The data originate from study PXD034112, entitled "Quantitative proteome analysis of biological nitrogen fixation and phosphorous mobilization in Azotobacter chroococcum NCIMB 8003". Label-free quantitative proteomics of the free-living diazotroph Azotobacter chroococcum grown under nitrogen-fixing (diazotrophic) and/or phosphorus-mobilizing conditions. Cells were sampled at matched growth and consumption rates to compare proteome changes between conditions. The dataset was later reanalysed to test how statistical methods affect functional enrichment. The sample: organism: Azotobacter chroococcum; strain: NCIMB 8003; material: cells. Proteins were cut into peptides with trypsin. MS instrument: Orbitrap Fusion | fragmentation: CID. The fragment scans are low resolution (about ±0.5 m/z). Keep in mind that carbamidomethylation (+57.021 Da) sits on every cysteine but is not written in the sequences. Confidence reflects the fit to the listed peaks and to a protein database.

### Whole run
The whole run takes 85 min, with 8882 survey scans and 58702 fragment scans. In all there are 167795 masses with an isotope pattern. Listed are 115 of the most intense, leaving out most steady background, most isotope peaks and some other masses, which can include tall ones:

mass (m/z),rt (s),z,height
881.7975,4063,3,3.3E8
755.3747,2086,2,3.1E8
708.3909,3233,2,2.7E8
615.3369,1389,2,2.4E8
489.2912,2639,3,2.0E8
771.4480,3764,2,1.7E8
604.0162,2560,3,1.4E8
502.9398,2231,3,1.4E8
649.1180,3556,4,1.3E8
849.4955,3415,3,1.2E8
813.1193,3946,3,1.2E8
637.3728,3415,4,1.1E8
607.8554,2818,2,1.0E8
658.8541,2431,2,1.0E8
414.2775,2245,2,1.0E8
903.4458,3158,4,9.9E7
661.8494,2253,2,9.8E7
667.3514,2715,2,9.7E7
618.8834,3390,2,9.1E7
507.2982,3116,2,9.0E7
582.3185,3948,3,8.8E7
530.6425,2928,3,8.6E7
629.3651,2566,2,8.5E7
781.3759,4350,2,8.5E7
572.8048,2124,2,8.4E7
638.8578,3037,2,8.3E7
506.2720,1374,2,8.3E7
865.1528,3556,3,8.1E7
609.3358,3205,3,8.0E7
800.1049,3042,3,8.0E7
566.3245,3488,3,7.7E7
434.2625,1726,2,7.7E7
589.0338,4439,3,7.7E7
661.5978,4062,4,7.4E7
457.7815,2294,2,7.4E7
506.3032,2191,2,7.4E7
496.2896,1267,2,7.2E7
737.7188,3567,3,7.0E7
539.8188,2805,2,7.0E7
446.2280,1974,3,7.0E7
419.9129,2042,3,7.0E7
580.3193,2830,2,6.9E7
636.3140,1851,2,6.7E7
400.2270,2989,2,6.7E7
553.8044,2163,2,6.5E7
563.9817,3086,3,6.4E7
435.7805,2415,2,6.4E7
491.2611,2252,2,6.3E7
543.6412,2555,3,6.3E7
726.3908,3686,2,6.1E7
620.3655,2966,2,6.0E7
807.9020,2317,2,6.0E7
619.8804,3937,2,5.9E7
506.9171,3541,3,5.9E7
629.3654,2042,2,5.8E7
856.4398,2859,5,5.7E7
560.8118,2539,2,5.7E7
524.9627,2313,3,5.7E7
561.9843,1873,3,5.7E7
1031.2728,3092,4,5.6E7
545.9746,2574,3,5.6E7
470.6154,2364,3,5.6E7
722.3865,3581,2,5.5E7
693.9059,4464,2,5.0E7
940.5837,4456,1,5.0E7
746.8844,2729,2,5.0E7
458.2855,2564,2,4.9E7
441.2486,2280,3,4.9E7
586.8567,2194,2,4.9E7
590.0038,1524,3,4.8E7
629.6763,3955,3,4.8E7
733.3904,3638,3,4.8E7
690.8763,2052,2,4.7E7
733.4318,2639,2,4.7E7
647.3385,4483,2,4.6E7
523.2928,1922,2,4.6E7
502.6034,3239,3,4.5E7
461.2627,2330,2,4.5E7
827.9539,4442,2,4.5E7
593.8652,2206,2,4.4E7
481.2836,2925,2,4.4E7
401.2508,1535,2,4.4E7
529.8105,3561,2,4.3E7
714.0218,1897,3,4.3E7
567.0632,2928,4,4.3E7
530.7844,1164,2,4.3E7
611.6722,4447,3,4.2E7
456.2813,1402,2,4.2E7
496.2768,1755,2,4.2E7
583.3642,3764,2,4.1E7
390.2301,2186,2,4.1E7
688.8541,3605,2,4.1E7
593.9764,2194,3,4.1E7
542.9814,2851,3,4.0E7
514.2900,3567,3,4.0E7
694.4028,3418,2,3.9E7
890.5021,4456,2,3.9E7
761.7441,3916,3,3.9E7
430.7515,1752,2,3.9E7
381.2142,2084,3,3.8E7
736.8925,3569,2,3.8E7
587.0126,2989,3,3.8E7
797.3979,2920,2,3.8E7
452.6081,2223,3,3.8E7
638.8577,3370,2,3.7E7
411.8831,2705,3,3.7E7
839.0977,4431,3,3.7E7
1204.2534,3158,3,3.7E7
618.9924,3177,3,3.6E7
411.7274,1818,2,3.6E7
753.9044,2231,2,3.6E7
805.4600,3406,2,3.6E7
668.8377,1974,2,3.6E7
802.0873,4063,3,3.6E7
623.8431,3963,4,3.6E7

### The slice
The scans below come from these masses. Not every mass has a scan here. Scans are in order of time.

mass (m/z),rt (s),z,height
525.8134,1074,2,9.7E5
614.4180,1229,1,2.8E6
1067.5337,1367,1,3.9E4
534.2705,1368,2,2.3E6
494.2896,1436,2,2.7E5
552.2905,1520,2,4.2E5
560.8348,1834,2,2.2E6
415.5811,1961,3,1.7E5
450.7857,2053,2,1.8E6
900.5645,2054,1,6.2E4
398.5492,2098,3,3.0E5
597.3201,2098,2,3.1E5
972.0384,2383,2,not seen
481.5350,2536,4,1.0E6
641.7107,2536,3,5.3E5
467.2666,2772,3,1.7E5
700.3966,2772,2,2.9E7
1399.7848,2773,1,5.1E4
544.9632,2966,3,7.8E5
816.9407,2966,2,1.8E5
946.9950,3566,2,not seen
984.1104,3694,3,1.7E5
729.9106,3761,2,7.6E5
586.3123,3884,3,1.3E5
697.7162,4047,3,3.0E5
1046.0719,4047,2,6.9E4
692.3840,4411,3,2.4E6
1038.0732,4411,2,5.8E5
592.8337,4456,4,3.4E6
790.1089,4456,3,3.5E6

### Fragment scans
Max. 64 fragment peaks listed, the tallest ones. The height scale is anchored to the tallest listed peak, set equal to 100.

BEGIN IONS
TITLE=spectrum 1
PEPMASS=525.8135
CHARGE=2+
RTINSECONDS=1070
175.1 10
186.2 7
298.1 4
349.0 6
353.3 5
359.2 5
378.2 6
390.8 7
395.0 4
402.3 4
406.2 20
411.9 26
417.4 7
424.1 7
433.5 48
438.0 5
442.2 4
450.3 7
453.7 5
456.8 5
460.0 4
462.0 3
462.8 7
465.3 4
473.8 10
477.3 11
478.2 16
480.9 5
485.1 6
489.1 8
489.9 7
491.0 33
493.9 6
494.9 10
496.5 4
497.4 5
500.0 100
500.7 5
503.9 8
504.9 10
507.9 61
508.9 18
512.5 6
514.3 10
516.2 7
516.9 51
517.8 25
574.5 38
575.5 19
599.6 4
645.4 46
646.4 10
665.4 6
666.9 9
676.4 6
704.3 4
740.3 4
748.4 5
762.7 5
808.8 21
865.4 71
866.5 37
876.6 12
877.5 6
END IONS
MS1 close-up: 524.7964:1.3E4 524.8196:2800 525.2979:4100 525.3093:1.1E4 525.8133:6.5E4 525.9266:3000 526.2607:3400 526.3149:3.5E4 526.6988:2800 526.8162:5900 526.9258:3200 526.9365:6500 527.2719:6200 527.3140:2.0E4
Sequence: GKGYAGTIKR, probability 0.99
Ions assigned: [(175.1, "y1"), (186.2, "b2"), (378.2, "a4"), (406.2, "b4"), (433.5, "y8++"), (477.3, "b5"), (516.9, "prec-H2O++"), (574.5, "y5"), (575.5, "y5 13C"), (645.4, "y6"), (646.4, "y6 13C"), (748.4, "b8"), (808.8, "y7"), (865.4, "y8"), (866.5, "y8 13C"), (876.6, "b9"), (877.5, "b9 13C")]

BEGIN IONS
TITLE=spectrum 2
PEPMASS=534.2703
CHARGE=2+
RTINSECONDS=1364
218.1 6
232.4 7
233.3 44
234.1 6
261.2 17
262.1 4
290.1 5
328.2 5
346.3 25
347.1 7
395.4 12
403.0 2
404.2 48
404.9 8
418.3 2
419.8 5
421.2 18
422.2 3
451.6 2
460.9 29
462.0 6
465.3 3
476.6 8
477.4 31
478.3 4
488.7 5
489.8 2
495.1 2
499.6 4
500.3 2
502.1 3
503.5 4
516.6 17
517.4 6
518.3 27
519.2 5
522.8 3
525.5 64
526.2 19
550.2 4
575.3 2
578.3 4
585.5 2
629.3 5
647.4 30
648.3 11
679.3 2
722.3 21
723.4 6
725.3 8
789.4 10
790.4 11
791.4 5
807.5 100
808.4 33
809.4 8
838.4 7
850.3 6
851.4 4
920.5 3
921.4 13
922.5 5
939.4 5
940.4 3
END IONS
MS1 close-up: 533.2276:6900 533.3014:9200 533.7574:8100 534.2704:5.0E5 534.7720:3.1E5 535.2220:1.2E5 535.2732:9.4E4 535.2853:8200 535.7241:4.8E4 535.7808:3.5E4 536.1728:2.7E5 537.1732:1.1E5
Sequence: FLCEGDKAK, probability 0.99
Ions assigned: [(218.1, "y2"), (233.3, "a2"), (261.2, "b2"), (328.2, "y3-H2O"), (346.3, "y3"), (395.4, "y7-H2O++"), (404.2, "y7++"), (421.2, "b3"), (422.2, "b3 13C"), (460.9, "y8++"), (500.3, "y5-H2O"), (518.3, "y5"), (519.2, "y5 13C"), (525.5, "prec-H2O++"), (550.2, "b4"), (629.3, "y6-H2O"), (647.4, "y6"), (648.3, "y6 13C"), (722.3, "b6"), (723.4, "b6 13C"), (789.4, "y7-H2O"), (790.4, "y7-NH3"), (791.4, "y7-NH3 13C"), (807.5, "y7"), (808.4, "y7 13C"), (850.3, "b7"), (851.4, "b7 13C"), (920.5, "y8"), (921.4, "b8"), (922.5, "b8 13C")]

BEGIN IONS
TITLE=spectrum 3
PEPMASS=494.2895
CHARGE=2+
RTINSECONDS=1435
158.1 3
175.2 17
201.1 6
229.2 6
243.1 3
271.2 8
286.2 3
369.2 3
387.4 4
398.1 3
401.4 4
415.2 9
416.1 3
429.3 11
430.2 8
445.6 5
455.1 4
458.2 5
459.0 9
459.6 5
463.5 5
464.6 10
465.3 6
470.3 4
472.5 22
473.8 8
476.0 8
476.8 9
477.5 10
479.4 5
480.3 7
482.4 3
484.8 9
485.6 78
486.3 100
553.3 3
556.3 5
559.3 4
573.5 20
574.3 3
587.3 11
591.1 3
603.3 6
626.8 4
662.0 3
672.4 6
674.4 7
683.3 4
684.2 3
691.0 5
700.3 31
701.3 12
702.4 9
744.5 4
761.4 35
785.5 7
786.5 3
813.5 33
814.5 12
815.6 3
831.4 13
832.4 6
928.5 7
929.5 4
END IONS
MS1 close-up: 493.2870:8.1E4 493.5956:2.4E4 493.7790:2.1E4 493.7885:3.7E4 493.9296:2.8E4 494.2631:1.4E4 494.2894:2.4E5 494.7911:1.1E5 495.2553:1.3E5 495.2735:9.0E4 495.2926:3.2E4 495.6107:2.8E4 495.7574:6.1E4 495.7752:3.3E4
Sequence: REETAIIR, probability 0.95
Ions assigned: [(158.1, "y1-NH3"), (175.2, "y1"), (271.2, "y2-NH3"), (286.2, "b2"), (401.4, "y3"), (415.2, "b3"), (416.1, "b3 13C"), (472.5, "y4"), (485.6, "prec-H2O++"), (556.3, "y5-NH3"), (559.3, "a5"), (573.5, "y5"), (574.3, "y5 13C"), (587.3, "b5"), (672.4, "a6"), (683.3, "b6-NH3"), (700.3, "b6"), (701.3, "b6 13C"), (702.4, "y6"), (785.5, "a7"), (813.5, "b7"), (831.4, "y7"), (832.4, "y7 13C")]

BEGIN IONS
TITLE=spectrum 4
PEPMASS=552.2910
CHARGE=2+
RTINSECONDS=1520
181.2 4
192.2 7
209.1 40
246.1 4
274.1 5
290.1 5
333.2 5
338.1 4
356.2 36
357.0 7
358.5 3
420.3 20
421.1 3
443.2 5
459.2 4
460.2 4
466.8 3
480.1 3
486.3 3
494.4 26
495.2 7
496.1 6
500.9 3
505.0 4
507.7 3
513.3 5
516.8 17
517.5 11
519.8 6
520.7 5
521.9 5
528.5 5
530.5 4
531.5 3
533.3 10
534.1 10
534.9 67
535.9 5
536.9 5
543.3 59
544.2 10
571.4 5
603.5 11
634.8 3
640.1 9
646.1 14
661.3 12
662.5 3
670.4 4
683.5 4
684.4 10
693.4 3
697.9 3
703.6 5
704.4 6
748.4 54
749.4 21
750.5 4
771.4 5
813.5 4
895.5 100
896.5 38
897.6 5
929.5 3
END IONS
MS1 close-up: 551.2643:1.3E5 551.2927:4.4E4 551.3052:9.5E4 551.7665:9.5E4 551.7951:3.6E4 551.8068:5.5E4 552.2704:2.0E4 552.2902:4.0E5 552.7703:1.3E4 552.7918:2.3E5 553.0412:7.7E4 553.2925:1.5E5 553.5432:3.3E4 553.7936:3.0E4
Sequence: AHFSQLSSAR, probability 0.99
Ions assigned: [(209.1, "b2"), (246.1, "y2"), (333.2, "y3"), (356.2, "b3"), (357.0, "b3 13C"), (420.3, "y4"), (421.1, "y4 13C"), (443.2, "b4"), (516.8, "y9++"), (533.3, "y5"), (543.3, "prec-H2O++"), (571.4, "b5"), (661.3, "y6"), (684.4, "b6"), (748.4, "y7"), (749.4, "y7 13C"), (771.4, "b7"), (895.5, "y8"), (896.5, "y8 13C"), (929.5, "b9")]

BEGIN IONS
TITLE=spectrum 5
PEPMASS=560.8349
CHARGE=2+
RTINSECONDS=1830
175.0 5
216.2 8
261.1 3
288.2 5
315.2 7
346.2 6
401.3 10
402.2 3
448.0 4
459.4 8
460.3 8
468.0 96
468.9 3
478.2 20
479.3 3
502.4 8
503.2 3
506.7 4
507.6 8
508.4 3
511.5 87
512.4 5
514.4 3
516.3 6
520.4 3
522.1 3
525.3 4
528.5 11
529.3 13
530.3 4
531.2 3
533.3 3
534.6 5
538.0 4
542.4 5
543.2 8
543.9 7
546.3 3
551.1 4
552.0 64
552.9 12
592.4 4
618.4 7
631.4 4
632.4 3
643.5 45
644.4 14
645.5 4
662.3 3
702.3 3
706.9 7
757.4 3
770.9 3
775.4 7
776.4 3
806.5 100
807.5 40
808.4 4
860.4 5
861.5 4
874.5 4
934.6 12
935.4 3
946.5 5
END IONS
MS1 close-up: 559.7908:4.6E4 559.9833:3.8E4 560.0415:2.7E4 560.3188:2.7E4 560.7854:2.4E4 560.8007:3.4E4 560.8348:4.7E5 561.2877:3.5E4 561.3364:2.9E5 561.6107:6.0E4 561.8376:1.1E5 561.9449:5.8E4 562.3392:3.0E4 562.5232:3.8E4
Sequence: VSKYNQLLR, probability 0.99
Ions assigned: [(175.0, "y1"), (288.2, "y2"), (315.2, "b3"), (401.3, "y3"), (402.2, "y3 13C"), (468.0, "y7++"), (478.2, "b4"), (479.3, "b4 13C"), (502.4, "y8-H2O++"), (511.5, "y8++"), (529.3, "y4"), (530.3, "y4 13C"), (552.0, "prec-H2O++"), (592.4, "b5"), (643.5, "y5"), (644.4, "y5 13C"), (702.3, "b6-H2O"), (806.5, "y6"), (807.5, "y6 13C"), (934.6, "y7"), (935.4, "y7 13C"), (946.5, "b8")]

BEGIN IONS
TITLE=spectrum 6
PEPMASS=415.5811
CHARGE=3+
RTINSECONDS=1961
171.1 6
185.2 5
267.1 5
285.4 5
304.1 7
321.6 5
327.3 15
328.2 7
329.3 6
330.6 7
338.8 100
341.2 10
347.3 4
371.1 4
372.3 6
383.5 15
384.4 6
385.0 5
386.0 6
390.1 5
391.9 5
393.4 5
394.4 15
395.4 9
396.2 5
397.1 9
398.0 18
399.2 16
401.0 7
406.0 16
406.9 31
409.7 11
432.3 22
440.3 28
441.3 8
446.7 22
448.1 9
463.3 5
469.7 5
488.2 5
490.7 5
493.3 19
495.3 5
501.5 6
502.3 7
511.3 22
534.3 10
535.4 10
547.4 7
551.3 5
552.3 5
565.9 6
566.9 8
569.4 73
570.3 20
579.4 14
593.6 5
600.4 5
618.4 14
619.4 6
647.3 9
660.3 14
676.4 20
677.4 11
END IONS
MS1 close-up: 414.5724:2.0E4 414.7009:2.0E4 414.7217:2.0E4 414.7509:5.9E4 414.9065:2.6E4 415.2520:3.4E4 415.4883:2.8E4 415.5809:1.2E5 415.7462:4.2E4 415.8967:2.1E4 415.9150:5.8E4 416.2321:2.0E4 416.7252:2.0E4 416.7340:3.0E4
Sequence: RIGIEPFKER, probability 0.98
Ions assigned: [(304.1, "y2"), (327.3, "b3"), (338.8, "y5++"), (394.4, "y6-H2O++"), (409.7, "prec-H2O+++"), (432.3, "y3"), (440.3, "b4"), (441.3, "b4 13C"), (551.3, "b5-H2O"), (569.4, "b5"), (570.3, "b5 13C"), (579.4, "y4"), (676.4, "y5"), (677.4, "y5 13C")]

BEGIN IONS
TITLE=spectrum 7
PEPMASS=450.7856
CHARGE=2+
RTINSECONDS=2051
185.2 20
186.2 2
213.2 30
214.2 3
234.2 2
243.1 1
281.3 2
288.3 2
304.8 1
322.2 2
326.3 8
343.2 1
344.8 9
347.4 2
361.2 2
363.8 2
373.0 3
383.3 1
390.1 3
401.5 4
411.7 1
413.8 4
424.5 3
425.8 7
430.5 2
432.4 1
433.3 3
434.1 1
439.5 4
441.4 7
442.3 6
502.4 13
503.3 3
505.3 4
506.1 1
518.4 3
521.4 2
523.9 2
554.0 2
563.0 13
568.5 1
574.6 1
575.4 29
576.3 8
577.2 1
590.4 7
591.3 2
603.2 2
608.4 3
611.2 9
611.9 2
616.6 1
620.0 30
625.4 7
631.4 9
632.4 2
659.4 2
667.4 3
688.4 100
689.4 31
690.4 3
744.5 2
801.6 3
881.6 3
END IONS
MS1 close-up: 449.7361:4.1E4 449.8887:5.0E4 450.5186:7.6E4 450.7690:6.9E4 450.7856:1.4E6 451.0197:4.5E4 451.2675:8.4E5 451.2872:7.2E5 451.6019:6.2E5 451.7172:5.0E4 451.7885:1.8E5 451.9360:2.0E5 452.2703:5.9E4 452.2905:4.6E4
Sequence: VLLGQGVSK, probability 0.99
Ions assigned: [(185.2, "a2"), (213.2, "b2"), (234.2, "y2"), (326.3, "b3"), (344.8, "y7++"), (401.5, "y8++"), (518.4, "y5"), (575.4, "y6"), (576.3, "y6 13C"), (667.4, "b7"), (688.4, "y7"), (689.4, "y7 13C"), (801.6, "y8")]

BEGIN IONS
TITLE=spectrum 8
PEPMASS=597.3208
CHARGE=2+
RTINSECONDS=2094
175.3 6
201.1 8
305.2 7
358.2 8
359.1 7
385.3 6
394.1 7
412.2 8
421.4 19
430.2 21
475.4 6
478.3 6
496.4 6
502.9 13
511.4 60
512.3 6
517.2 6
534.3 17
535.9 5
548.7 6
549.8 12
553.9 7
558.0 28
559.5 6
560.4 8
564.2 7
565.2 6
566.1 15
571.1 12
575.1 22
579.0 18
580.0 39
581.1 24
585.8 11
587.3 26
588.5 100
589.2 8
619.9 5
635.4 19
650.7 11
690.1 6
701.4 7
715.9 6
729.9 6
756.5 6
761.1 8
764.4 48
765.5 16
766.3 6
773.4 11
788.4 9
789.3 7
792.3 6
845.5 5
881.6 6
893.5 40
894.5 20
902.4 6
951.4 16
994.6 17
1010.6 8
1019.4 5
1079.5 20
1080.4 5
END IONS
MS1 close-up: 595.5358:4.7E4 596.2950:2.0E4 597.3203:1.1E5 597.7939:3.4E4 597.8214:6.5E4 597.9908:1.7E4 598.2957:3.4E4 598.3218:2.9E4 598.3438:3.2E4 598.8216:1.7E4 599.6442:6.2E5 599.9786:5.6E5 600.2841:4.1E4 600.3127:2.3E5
Sequence: GDKEETIFVR, probability 0.99
Ions assigned: [(412.2, "b4-H2O"), (421.4, "y3"), (430.2, "b4"), (511.4, "y8++"), (517.2, "y4-NH3"), (534.3, "y4"), (588.5, "prec-H2O++"), (635.4, "y5"), (756.5, "b7-NH3"), (764.4, "y6"), (765.5, "y6 13C"), (773.4, "b7"), (893.5, "y7"), (894.5, "y7 13C"), (902.4, "b8-H2O"), (1019.4, "b9")]

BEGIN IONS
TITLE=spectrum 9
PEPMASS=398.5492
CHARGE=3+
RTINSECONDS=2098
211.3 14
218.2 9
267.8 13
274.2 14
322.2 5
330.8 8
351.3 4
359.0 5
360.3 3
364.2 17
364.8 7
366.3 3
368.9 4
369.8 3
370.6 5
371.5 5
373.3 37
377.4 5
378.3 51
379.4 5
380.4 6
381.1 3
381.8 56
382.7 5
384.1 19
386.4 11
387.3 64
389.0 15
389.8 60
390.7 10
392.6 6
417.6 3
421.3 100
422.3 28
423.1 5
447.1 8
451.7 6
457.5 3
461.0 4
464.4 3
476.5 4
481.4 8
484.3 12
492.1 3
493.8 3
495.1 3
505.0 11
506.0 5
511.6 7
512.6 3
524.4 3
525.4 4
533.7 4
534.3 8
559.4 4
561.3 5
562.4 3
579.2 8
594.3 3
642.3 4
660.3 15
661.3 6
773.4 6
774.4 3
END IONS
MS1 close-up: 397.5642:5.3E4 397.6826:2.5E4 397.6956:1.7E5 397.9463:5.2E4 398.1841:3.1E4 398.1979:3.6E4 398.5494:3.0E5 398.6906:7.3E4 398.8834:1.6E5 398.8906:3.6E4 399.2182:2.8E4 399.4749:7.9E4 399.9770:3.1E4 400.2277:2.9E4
Same neutral mass as scan 8, in a different charge state and at about the same time. Recurring here: scan 8's b7, y3 and y4.
Sequence: GDKEETIFVR, probability 0.99
Ions assigned: [(211.3, "y3++"), (267.8, "y4++"), (274.2, "y2"), (330.8, "b6++"), (378.3, "b7-H2O++"), (387.3, "b7++"), (421.3, "y3"), (422.3, "y3 13C"), (534.3, "y4"), (559.4, "b5"), (660.3, "b6"), (661.3, "b6 13C"), (773.4, "b7"), (774.4, "b7 13C")]

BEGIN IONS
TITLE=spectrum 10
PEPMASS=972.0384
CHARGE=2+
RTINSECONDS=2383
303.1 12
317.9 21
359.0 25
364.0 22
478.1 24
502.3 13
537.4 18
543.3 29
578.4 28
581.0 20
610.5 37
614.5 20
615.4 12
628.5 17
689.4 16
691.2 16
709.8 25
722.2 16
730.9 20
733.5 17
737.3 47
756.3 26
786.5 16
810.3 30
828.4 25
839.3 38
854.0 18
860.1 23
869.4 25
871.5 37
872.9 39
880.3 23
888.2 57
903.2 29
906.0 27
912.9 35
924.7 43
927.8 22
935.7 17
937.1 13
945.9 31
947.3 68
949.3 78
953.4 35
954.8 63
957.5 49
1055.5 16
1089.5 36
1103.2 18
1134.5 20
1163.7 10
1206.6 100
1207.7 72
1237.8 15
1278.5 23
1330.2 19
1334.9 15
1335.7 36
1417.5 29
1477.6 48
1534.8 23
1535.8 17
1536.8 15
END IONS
Sequence: ISHASLQPGGGQPVAPSAIR, probability 0.95
Ions assigned: [(359.0, "y3"), (478.1, "b5-H2O"), (543.3, "y5"), (614.5, "y6"), (737.3, "b7"), (810.3, "y8"), (828.4, "b18++"), (1206.6, "y13"), (1207.7, "y13 13C"), (1534.8, "y16"), (1535.8, "y16 13C")]

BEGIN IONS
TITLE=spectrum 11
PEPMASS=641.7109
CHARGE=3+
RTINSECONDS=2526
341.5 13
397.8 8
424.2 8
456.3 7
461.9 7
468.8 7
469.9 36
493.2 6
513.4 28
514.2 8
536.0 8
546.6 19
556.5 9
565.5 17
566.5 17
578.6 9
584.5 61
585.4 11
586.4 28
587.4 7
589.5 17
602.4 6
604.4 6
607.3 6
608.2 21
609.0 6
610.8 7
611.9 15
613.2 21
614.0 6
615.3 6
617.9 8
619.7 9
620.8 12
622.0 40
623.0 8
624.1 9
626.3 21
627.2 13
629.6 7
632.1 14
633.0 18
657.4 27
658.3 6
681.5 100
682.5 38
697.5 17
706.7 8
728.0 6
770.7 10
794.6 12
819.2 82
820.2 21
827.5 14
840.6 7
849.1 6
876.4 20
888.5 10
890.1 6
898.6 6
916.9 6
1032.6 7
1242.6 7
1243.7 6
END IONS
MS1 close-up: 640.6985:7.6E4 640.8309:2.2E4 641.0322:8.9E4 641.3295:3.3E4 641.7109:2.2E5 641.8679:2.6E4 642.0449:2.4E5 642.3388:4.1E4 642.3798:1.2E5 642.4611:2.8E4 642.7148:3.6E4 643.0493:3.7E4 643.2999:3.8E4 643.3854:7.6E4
Sequence: TANPQHPAALQLPAPLRK, probability 0.99
Ions assigned: [(341.5, "y6++"), (397.8, "y7++"), (461.9, "y8++"), (513.4, "y4"), (514.2, "y4 13C"), (546.6, "y15+++"), (556.5, "b11-H2O++"), (565.5, "b11++"), (584.5, "y5"), (585.4, "y5 13C"), (589.5, "y11++"), (608.2, "y17+++"), (622.0, "b12++"), (681.5, "y6"), (682.5, "y6 13C"), (706.7, "y13++"), (770.7, "y14++"), (794.6, "y7"), (819.2, "y15++"), (876.4, "y16++"), (888.5, "b9"), (1242.6, "b12"), (1243.7, "b12 13C")]

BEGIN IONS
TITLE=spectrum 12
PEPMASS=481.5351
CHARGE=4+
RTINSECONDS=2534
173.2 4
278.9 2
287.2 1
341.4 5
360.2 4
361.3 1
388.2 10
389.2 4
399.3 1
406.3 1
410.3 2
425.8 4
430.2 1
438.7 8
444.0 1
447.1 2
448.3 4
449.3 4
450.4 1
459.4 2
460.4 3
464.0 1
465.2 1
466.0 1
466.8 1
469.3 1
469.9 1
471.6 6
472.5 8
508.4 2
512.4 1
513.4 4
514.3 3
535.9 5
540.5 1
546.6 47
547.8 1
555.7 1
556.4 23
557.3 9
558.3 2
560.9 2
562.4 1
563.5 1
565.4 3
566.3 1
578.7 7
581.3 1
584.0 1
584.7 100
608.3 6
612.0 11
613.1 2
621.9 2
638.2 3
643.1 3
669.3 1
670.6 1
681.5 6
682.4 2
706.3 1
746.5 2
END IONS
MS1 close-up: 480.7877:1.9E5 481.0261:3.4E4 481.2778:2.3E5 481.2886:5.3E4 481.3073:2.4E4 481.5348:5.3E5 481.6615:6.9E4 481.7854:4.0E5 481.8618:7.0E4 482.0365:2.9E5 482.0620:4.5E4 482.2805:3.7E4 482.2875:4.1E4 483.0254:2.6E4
Same neutral mass as scan 11, in a different charge state and at about the same time. Recurring here: scan 11's b11++, b12++, y4, y6 and y15+++.
Sequence: TANPQHPAALQLPAPLRK, probability 0.99
Ions assigned: [(173.2, "b2"), (513.4, "y4"), (546.6, "y15+++"), (556.4, "b11-H2O++"), (565.4, "b11++"), (584.7, "y5 or y16+++"), (621.9, "b12++"), (638.2, "y12++"), (681.5, "y6"), (682.4, "y6 13C"), (746.5, "b7")]

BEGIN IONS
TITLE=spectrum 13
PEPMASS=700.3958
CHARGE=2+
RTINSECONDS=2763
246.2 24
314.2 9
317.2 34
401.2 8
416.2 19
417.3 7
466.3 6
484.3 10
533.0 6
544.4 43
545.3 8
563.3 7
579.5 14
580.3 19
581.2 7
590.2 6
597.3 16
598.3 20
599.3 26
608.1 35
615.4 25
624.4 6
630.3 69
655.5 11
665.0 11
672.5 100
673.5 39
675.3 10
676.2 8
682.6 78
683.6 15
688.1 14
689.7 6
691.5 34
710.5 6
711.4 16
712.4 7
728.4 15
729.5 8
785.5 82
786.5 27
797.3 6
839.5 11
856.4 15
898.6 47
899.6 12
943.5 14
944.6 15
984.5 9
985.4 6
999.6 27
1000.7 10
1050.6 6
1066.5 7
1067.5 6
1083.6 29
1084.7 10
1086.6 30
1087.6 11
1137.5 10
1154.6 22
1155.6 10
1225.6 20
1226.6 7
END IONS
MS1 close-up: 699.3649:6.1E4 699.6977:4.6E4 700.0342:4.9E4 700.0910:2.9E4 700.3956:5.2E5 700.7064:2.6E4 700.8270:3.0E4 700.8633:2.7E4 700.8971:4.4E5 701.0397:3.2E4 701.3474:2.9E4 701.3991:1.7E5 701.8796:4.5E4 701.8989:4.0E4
Sequence: ANQSTLIQQVAAR, probability 0.99
Ions assigned: [(246.2, "y2"), (314.2, "b3"), (317.2, "y3"), (401.2, "b4"), (416.2, "y4"), (417.3, "y4 13C"), (484.3, "b5-H2O"), (544.4, "y5"), (545.3, "y5 13C"), (597.3, "b6-H2O"), (598.3, "b6-NH3"), (608.1, "y11++"), (615.4, "b6"), (665.0, "y12++"), (672.5, "y6"), (673.5, "y6 13C"), (691.5, "prec-H2O++"), (710.5, "b7-H2O"), (711.4, "b7-NH3"), (712.4, "b7-NH3 13C"), (728.4, "b7"), (729.5, "b7 13C"), (785.5, "y7"), (786.5, "y7 13C"), (839.5, "b8-NH3"), (856.4, "b8"), (898.6, "y8"), (899.6, "y8 13C"), (984.5, "b9"), (985.4, "b9 13C"), (999.6, "y9"), (1000.7, "y9 13C"), (1066.5, "b10-NH3"), (1083.6, "b10"), (1084.7, "b10 13C"), (1086.6, "y10"), (1087.6, "y10 13C"), (1154.6, "b11"), (1155.6, "b11 13C"), (1225.6, "b12"), (1226.6, "b12 13C")]

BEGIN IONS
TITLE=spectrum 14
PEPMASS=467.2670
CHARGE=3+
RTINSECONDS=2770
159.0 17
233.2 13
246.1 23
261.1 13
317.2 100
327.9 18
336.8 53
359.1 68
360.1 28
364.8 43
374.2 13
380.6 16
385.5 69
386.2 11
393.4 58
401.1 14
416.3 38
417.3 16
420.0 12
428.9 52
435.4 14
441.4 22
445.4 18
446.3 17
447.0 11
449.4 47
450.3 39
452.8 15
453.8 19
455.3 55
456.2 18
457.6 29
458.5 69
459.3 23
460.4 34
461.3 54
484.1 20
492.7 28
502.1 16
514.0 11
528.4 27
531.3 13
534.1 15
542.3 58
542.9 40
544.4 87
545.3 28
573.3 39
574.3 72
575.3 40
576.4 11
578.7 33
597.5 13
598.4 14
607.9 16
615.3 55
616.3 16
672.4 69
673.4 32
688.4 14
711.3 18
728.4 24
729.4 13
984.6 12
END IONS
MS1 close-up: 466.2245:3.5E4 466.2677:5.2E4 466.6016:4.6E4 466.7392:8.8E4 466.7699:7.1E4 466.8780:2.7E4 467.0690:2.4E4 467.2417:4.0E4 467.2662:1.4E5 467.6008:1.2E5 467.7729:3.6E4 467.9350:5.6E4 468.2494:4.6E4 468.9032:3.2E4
Same neutral mass as scan 13, at another charge and at about the same time. The peaks in common include scan 13's b7, b9, y2, y3, y4, y5, y6 and y11++.
Sequence: ANQSTLIQQVAAR, probability 0.99
Ions assigned: [(246.1, "y2"), (317.2, "y3"), (336.8, "y6++"), (364.8, "b7++"), (393.4, "y7++"), (401.1, "b4"), (416.3, "y4"), (428.9, "b8++"), (461.3, "prec-H2O+++"), (492.7, "b9++"), (502.1, "b5"), (542.3, "b10++"), (544.4, "y5"), (545.3, "y5 13C"), (607.9, "y11++"), (615.3, "b6"), (616.3, "b6 13C"), (672.4, "y6"), (673.4, "y6 13C"), (728.4, "b7"), (729.4, "b7 13C"), (984.6, "b9")]

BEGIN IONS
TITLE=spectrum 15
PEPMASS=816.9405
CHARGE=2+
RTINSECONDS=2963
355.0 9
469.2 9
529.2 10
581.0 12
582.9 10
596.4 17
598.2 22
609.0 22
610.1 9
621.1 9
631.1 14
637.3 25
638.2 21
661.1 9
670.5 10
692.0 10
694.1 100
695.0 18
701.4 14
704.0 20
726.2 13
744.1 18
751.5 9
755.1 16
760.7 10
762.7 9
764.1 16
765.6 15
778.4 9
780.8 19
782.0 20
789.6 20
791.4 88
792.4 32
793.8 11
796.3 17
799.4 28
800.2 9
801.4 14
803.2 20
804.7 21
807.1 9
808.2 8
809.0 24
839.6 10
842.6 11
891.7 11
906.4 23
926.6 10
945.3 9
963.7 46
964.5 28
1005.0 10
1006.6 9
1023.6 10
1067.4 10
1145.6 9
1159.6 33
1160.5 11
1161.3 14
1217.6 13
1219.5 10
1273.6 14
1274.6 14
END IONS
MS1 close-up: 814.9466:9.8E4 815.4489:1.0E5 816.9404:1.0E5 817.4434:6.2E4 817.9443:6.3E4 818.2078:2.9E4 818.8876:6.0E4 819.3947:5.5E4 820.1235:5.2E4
Sequence: FVIGGPVGDCGLTGRK, probability 0.99
Ions assigned: [(609.0, "y12++"), (670.5, "b7"), (694.1, "y14++"), (791.4, "y7"), (792.4, "y7 13C"), (842.6, "b9"), (906.4, "y8"), (963.7, "y9"), (964.5, "y9 13C"), (1159.6, "y11"), (1160.5, "y11 13C"), (1273.6, "y13 or b13")]

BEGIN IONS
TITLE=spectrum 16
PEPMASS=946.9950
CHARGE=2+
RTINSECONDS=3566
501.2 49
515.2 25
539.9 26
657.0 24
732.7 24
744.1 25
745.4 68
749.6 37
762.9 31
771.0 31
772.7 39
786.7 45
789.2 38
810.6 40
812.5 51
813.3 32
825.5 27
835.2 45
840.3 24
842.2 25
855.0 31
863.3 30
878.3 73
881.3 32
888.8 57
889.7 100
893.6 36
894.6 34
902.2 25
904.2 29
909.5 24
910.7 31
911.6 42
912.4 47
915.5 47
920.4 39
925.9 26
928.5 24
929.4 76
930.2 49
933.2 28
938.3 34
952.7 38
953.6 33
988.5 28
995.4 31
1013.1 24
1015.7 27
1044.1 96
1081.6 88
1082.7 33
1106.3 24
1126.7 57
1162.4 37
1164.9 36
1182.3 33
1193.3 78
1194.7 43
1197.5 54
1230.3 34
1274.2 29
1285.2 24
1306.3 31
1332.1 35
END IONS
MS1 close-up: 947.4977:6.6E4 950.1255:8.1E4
Sequence: VEGVGEGAITSGSFSPTLGK, probability 0.90
Ions assigned: [(515.2, "y5"), (749.6, "y7"), (812.5, "b9"), (813.3, "b9 13C"), (893.6, "y9"), (938.3, "prec-H2O++"), (1081.6, "y11"), (1082.7, "y11 13C"), (1194.7, "y12")]

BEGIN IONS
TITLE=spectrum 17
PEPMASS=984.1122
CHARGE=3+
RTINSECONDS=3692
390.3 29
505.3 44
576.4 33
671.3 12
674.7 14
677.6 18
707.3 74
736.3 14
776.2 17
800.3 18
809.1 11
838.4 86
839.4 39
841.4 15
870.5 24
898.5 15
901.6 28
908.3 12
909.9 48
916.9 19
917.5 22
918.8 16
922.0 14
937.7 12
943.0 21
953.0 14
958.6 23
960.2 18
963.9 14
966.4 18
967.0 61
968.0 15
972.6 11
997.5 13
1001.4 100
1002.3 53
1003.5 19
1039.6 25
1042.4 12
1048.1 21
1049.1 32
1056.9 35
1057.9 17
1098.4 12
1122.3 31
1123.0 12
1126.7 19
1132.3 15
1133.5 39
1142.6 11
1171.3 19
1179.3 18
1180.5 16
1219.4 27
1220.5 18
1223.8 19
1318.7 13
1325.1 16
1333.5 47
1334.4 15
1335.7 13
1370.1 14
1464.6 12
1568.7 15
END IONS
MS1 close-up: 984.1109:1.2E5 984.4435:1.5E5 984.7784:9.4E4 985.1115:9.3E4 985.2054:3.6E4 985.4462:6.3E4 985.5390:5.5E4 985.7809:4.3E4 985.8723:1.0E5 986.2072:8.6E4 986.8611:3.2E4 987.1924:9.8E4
Sequence: VIDRNGNEVEQESFNSMYMMADSGAR, probability 0.99
Ions assigned: [(390.3, "y4"), (505.3, "y5"), (576.4, "y6"), (707.3, "y7"), (838.4, "y8"), (839.4, "y8 13C"), (870.5, "a8"), (898.5, "b8"), (909.9, "b16++"), (997.5, "b9"), (1001.4, "y9"), (1002.3, "y9 13C"), (1048.1, "b18-H2O++"), (1056.9, "b18++"), (1122.3, "b19++"), (1126.7, "b10"), (1179.3, "b20-H2O++"), (1219.4, "y11"), (1220.5, "y11 13C"), (1223.8, "b21++"), (1333.5, "y12"), (1334.4, "y12 13C")]

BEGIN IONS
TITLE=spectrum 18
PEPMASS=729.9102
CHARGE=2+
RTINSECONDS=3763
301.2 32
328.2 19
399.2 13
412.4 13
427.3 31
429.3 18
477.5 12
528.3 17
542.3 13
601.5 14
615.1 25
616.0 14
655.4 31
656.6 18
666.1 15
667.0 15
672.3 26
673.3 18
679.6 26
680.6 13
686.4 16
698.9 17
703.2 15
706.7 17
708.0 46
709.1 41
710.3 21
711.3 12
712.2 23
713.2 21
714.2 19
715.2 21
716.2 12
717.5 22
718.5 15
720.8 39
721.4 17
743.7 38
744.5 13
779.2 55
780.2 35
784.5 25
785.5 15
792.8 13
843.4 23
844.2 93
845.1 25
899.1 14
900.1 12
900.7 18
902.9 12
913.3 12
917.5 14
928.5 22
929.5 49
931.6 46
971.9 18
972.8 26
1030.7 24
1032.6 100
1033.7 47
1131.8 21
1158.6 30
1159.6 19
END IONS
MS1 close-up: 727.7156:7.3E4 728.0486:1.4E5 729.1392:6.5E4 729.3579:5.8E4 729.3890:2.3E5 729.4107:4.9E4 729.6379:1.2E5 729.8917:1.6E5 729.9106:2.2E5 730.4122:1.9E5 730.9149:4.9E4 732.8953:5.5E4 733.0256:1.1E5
Sequence: AGQAVTFELLQGPK, probability 0.99
Ions assigned: [(301.2, "y3"), (328.2, "b4"), (399.2, "a5"), (427.3, "b5"), (429.3, "y4"), (528.3, "b6"), (542.3, "y5"), (655.4, "y6"), (666.1, "y12++"), (720.8, "prec-H2O++"), (784.5, "y7"), (785.5, "y7 13C"), (917.5, "b9"), (931.6, "y8"), (1030.7, "b10"), (1032.6, "y9"), (1033.7, "y9 13C"), (1131.8, "y10"), (1158.6, "b11"), (1159.6, "b11 13C")]

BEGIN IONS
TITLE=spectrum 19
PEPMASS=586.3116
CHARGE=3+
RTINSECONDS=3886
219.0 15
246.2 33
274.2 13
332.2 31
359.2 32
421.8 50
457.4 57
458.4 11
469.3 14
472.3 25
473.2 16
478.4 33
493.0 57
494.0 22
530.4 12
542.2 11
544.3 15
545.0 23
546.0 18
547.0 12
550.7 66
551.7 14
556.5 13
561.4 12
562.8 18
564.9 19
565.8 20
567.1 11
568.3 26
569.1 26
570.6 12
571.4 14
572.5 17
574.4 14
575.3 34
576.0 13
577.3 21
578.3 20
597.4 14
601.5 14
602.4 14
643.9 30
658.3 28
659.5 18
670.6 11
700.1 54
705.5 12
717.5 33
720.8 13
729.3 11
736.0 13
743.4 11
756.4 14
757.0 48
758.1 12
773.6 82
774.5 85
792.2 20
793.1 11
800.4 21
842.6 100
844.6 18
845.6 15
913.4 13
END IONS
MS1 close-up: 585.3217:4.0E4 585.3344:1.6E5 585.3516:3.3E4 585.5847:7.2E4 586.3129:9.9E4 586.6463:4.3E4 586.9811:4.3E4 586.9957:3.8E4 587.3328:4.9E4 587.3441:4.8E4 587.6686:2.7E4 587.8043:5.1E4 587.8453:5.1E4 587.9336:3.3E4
Sequence: DRWEAAALADGELIAR, probability 0.99
Ions assigned: [(246.2, "y2"), (359.2, "y3"), (457.4, "b8++"), (472.3, "y4"), (493.0, "b9++"), (550.7, "y11++ or b10++"), (601.5, "y5"), (658.3, "b5 or y6"), (700.1, "b13++"), (729.3, "b6"), (743.4, "y14++"), (756.4, "b14++ or y7-NH3"), (773.6, "y7"), (800.4, "b7"), (913.4, "b8")]

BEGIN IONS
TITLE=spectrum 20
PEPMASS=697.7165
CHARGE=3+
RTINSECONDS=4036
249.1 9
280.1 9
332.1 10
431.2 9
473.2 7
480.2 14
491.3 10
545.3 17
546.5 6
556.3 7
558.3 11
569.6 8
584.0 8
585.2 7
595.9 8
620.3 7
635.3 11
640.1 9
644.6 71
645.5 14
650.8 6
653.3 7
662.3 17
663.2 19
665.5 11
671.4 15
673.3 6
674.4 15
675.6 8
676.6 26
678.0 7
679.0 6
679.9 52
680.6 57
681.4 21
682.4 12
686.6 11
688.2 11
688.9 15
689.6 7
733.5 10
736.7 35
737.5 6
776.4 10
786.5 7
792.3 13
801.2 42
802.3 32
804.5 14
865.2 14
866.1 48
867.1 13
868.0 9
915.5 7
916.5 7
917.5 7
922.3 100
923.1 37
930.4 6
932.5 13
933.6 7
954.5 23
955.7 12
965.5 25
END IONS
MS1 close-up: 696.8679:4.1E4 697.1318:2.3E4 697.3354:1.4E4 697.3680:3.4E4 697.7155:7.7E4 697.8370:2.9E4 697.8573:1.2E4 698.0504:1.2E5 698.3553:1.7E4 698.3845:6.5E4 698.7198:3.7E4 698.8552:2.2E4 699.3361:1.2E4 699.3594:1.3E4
Sequence: TM[Oxidation]LEEIAPVHPAAWVALAR, probability 0.99
Ions assigned: [(249.1, "b2"), (473.2, "b4-H2O"), (491.3, "b4"), (569.6, "b10++"), (595.9, "y11++"), (620.3, "b5"), (644.6, "y12++"), (653.3, "b12++"), (679.9, "y13++"), (688.9, "b13++"), (733.5, "b6"), (736.7, "y14++"), (776.4, "a7"), (786.5, "y7"), (801.2, "y15++"), (804.5, "b7"), (922.3, "y17++"), (954.5, "y9"), (955.7, "y9 13C")]

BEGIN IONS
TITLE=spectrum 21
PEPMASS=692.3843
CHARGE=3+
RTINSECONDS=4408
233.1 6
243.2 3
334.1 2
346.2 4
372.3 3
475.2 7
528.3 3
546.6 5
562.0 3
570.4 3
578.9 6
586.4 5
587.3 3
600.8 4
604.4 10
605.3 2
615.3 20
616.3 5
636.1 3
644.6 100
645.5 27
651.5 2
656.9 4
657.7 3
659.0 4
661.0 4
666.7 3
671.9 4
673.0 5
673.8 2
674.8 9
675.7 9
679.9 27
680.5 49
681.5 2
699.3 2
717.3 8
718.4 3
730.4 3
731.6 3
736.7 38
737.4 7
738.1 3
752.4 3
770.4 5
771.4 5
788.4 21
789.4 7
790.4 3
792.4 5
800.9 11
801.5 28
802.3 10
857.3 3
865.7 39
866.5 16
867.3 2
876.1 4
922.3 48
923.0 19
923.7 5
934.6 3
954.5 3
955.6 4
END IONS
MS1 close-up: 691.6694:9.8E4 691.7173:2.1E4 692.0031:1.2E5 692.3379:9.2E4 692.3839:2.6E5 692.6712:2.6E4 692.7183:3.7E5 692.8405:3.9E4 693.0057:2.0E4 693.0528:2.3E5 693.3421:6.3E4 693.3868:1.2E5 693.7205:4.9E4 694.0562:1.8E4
Against scan 20, the neutral mass is about 16.00 Da lighter. The peaks in common include that scan's y9, y12++, y13++, y14++, y15++ and y17++. Shifted by that mass: scan 20's b2 to 233.1, b4 to 475.2, b5 to 604.4, b6 to 717.3, b7 to 788.4.
Sequence: TMLEEIAPVHPAAWVALAR, probability 0.98
Ions assigned: [(233.1, "b2"), (346.2, "b3"), (475.2, "b4"), (604.4, "b5"), (605.3, "b5 13C"), (615.3, "y17+++"), (644.6, "y12++"), (679.9, "y13++"), (717.3, "b6"), (718.4, "b6 13C"), (736.7, "y14++"), (770.4, "b7-H2O"), (788.4, "b7"), (789.4, "b7 13C"), (800.9, "y15++"), (865.7, "y16++"), (922.3, "y17++"), (954.5, "y9")]

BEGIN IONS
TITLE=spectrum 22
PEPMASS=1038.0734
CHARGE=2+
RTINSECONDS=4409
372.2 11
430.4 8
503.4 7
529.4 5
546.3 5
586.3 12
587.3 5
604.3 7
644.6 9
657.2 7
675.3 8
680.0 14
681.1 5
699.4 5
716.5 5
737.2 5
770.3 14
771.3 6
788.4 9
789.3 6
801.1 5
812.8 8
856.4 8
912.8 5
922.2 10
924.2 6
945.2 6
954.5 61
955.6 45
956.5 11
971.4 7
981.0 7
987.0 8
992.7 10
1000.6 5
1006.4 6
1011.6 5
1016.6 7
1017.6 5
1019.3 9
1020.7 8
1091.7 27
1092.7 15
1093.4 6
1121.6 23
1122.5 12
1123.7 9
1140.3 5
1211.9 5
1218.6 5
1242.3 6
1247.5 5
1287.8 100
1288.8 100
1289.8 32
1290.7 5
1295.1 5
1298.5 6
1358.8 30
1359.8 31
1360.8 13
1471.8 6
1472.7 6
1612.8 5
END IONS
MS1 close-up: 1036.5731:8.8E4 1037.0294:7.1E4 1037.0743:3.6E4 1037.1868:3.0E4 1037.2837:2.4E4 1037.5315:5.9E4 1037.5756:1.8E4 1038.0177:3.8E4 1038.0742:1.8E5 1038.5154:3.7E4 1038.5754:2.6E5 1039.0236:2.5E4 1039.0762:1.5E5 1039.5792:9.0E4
The same neutral mass as scan 21, in a different charge state and at about the same time. Recurring here: that scan's b5, b7, y9, y12++, y13++, y15++ and y17++.
Sequence: TMLEEIAPVHPAAWVALAR, probability 0.99
Ions assigned: [(529.4, "y5"), (546.3, "y10++"), (586.3, "b5-H2O"), (604.3, "b5"), (644.6, "y12++"), (680.0, "y13++"), (699.4, "b6-H2O"), (770.3, "b7-H2O"), (771.3, "b7-H2O 13C"), (788.4, "b7"), (789.3, "b7 13C"), (801.1, "y15++"), (922.2, "y17++"), (954.5, "y9"), (955.6, "y9 13C"), (1091.7, "y10"), (1092.7, "y10 13C"), (1121.6, "b10"), (1122.5, "b10 13C"), (1218.6, "b11"), (1287.8, "y12"), (1288.8, "y12 13C"), (1358.8, "y13"), (1359.8, "y13 13C"), (1471.8, "y14"), (1472.7, "y14 13C")]

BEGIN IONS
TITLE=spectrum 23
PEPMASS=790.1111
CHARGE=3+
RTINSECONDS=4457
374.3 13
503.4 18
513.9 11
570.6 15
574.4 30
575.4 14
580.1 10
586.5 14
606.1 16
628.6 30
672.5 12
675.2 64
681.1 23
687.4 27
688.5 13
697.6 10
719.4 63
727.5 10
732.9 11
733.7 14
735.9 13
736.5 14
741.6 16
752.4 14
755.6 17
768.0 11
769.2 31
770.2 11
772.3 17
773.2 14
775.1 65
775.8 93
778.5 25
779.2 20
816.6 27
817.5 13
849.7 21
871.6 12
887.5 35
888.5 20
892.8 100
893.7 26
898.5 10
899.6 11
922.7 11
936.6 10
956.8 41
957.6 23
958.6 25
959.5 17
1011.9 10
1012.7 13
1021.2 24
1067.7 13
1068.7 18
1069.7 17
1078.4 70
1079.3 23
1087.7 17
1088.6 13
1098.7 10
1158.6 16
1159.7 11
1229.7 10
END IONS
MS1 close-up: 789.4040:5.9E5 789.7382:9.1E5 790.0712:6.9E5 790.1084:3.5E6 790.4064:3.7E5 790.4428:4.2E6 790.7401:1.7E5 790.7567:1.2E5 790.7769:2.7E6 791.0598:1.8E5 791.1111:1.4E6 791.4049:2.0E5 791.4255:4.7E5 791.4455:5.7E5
Sequence: NVDQKSLLQLAAEAAELAEKAR, probability 0.99
Ions assigned: [(374.3, "y3"), (503.4, "y4"), (513.9, "b9++"), (570.6, "b10++"), (574.4, "y5"), (575.4, "y5 13C"), (580.1, "y11++"), (606.1, "b11++"), (687.4, "y6"), (688.5, "y6 13C"), (719.4, "y20+++"), (735.9, "y14++"), (741.6, "b14++"), (768.0, "b15-H2O++"), (816.6, "y7"), (817.5, "y7 13C"), (887.5, "y8"), (888.5, "y8 13C"), (892.8, "y17++"), (956.8, "y18++"), (958.6, "y9"), (959.5, "y9 13C"), (1078.4, "y20++"), (1087.7, "y10"), (1088.6, "y10 13C"), (1158.6, "y11"), (1159.7, "y11 13C"), (1229.7, "y12")]

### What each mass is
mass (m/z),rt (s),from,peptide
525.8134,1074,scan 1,GKGYAGTIKR
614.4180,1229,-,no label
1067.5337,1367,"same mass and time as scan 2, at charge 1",FLCEGDKAK
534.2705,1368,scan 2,FLCEGDKAK
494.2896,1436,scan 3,REETAIIR
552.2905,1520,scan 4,AHFSQLSSAR
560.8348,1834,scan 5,VSKYNQLLR
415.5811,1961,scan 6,RIGIEPFKER
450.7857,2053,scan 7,VLLGQGVSK
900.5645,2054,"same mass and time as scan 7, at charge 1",VLLGQGVSK
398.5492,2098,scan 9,GDKEETIFVR
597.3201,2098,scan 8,GDKEETIFVR
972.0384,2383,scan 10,ISHASLQPGGGQPVAPSAIR
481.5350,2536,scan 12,TANPQHPAALQLPAPLRK
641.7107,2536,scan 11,TANPQHPAALQLPAPLRK
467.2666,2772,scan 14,ANQSTLIQQVAAR
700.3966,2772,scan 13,ANQSTLIQQVAAR
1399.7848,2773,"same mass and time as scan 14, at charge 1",ANQSTLIQQVAAR
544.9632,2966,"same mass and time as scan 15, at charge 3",FVIGGPVGDCGLTGRK
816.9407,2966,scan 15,FVIGGPVGDCGLTGRK
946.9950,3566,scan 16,VEGVGEGAITSGSFSPTLGK
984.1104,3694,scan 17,VIDRNGNEVEQESFNSMYMMADSGAR
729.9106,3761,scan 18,AGQAVTFELLQGPK
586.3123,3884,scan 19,DRWEAAALADGELIAR
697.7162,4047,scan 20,TM[Oxidation]LEEIAPVHPAAWVALAR
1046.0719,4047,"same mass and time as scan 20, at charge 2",TM[Oxidation]LEEIAPVHPAAWVALAR
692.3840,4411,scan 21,TMLEEIAPVHPAAWVALAR
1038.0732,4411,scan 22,TMLEEIAPVHPAAWVALAR
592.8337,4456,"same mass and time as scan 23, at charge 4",NVDQKSLLQLAAEAAELAEKAR
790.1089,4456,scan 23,NVDQKSLLQLAAEAAELAEKAR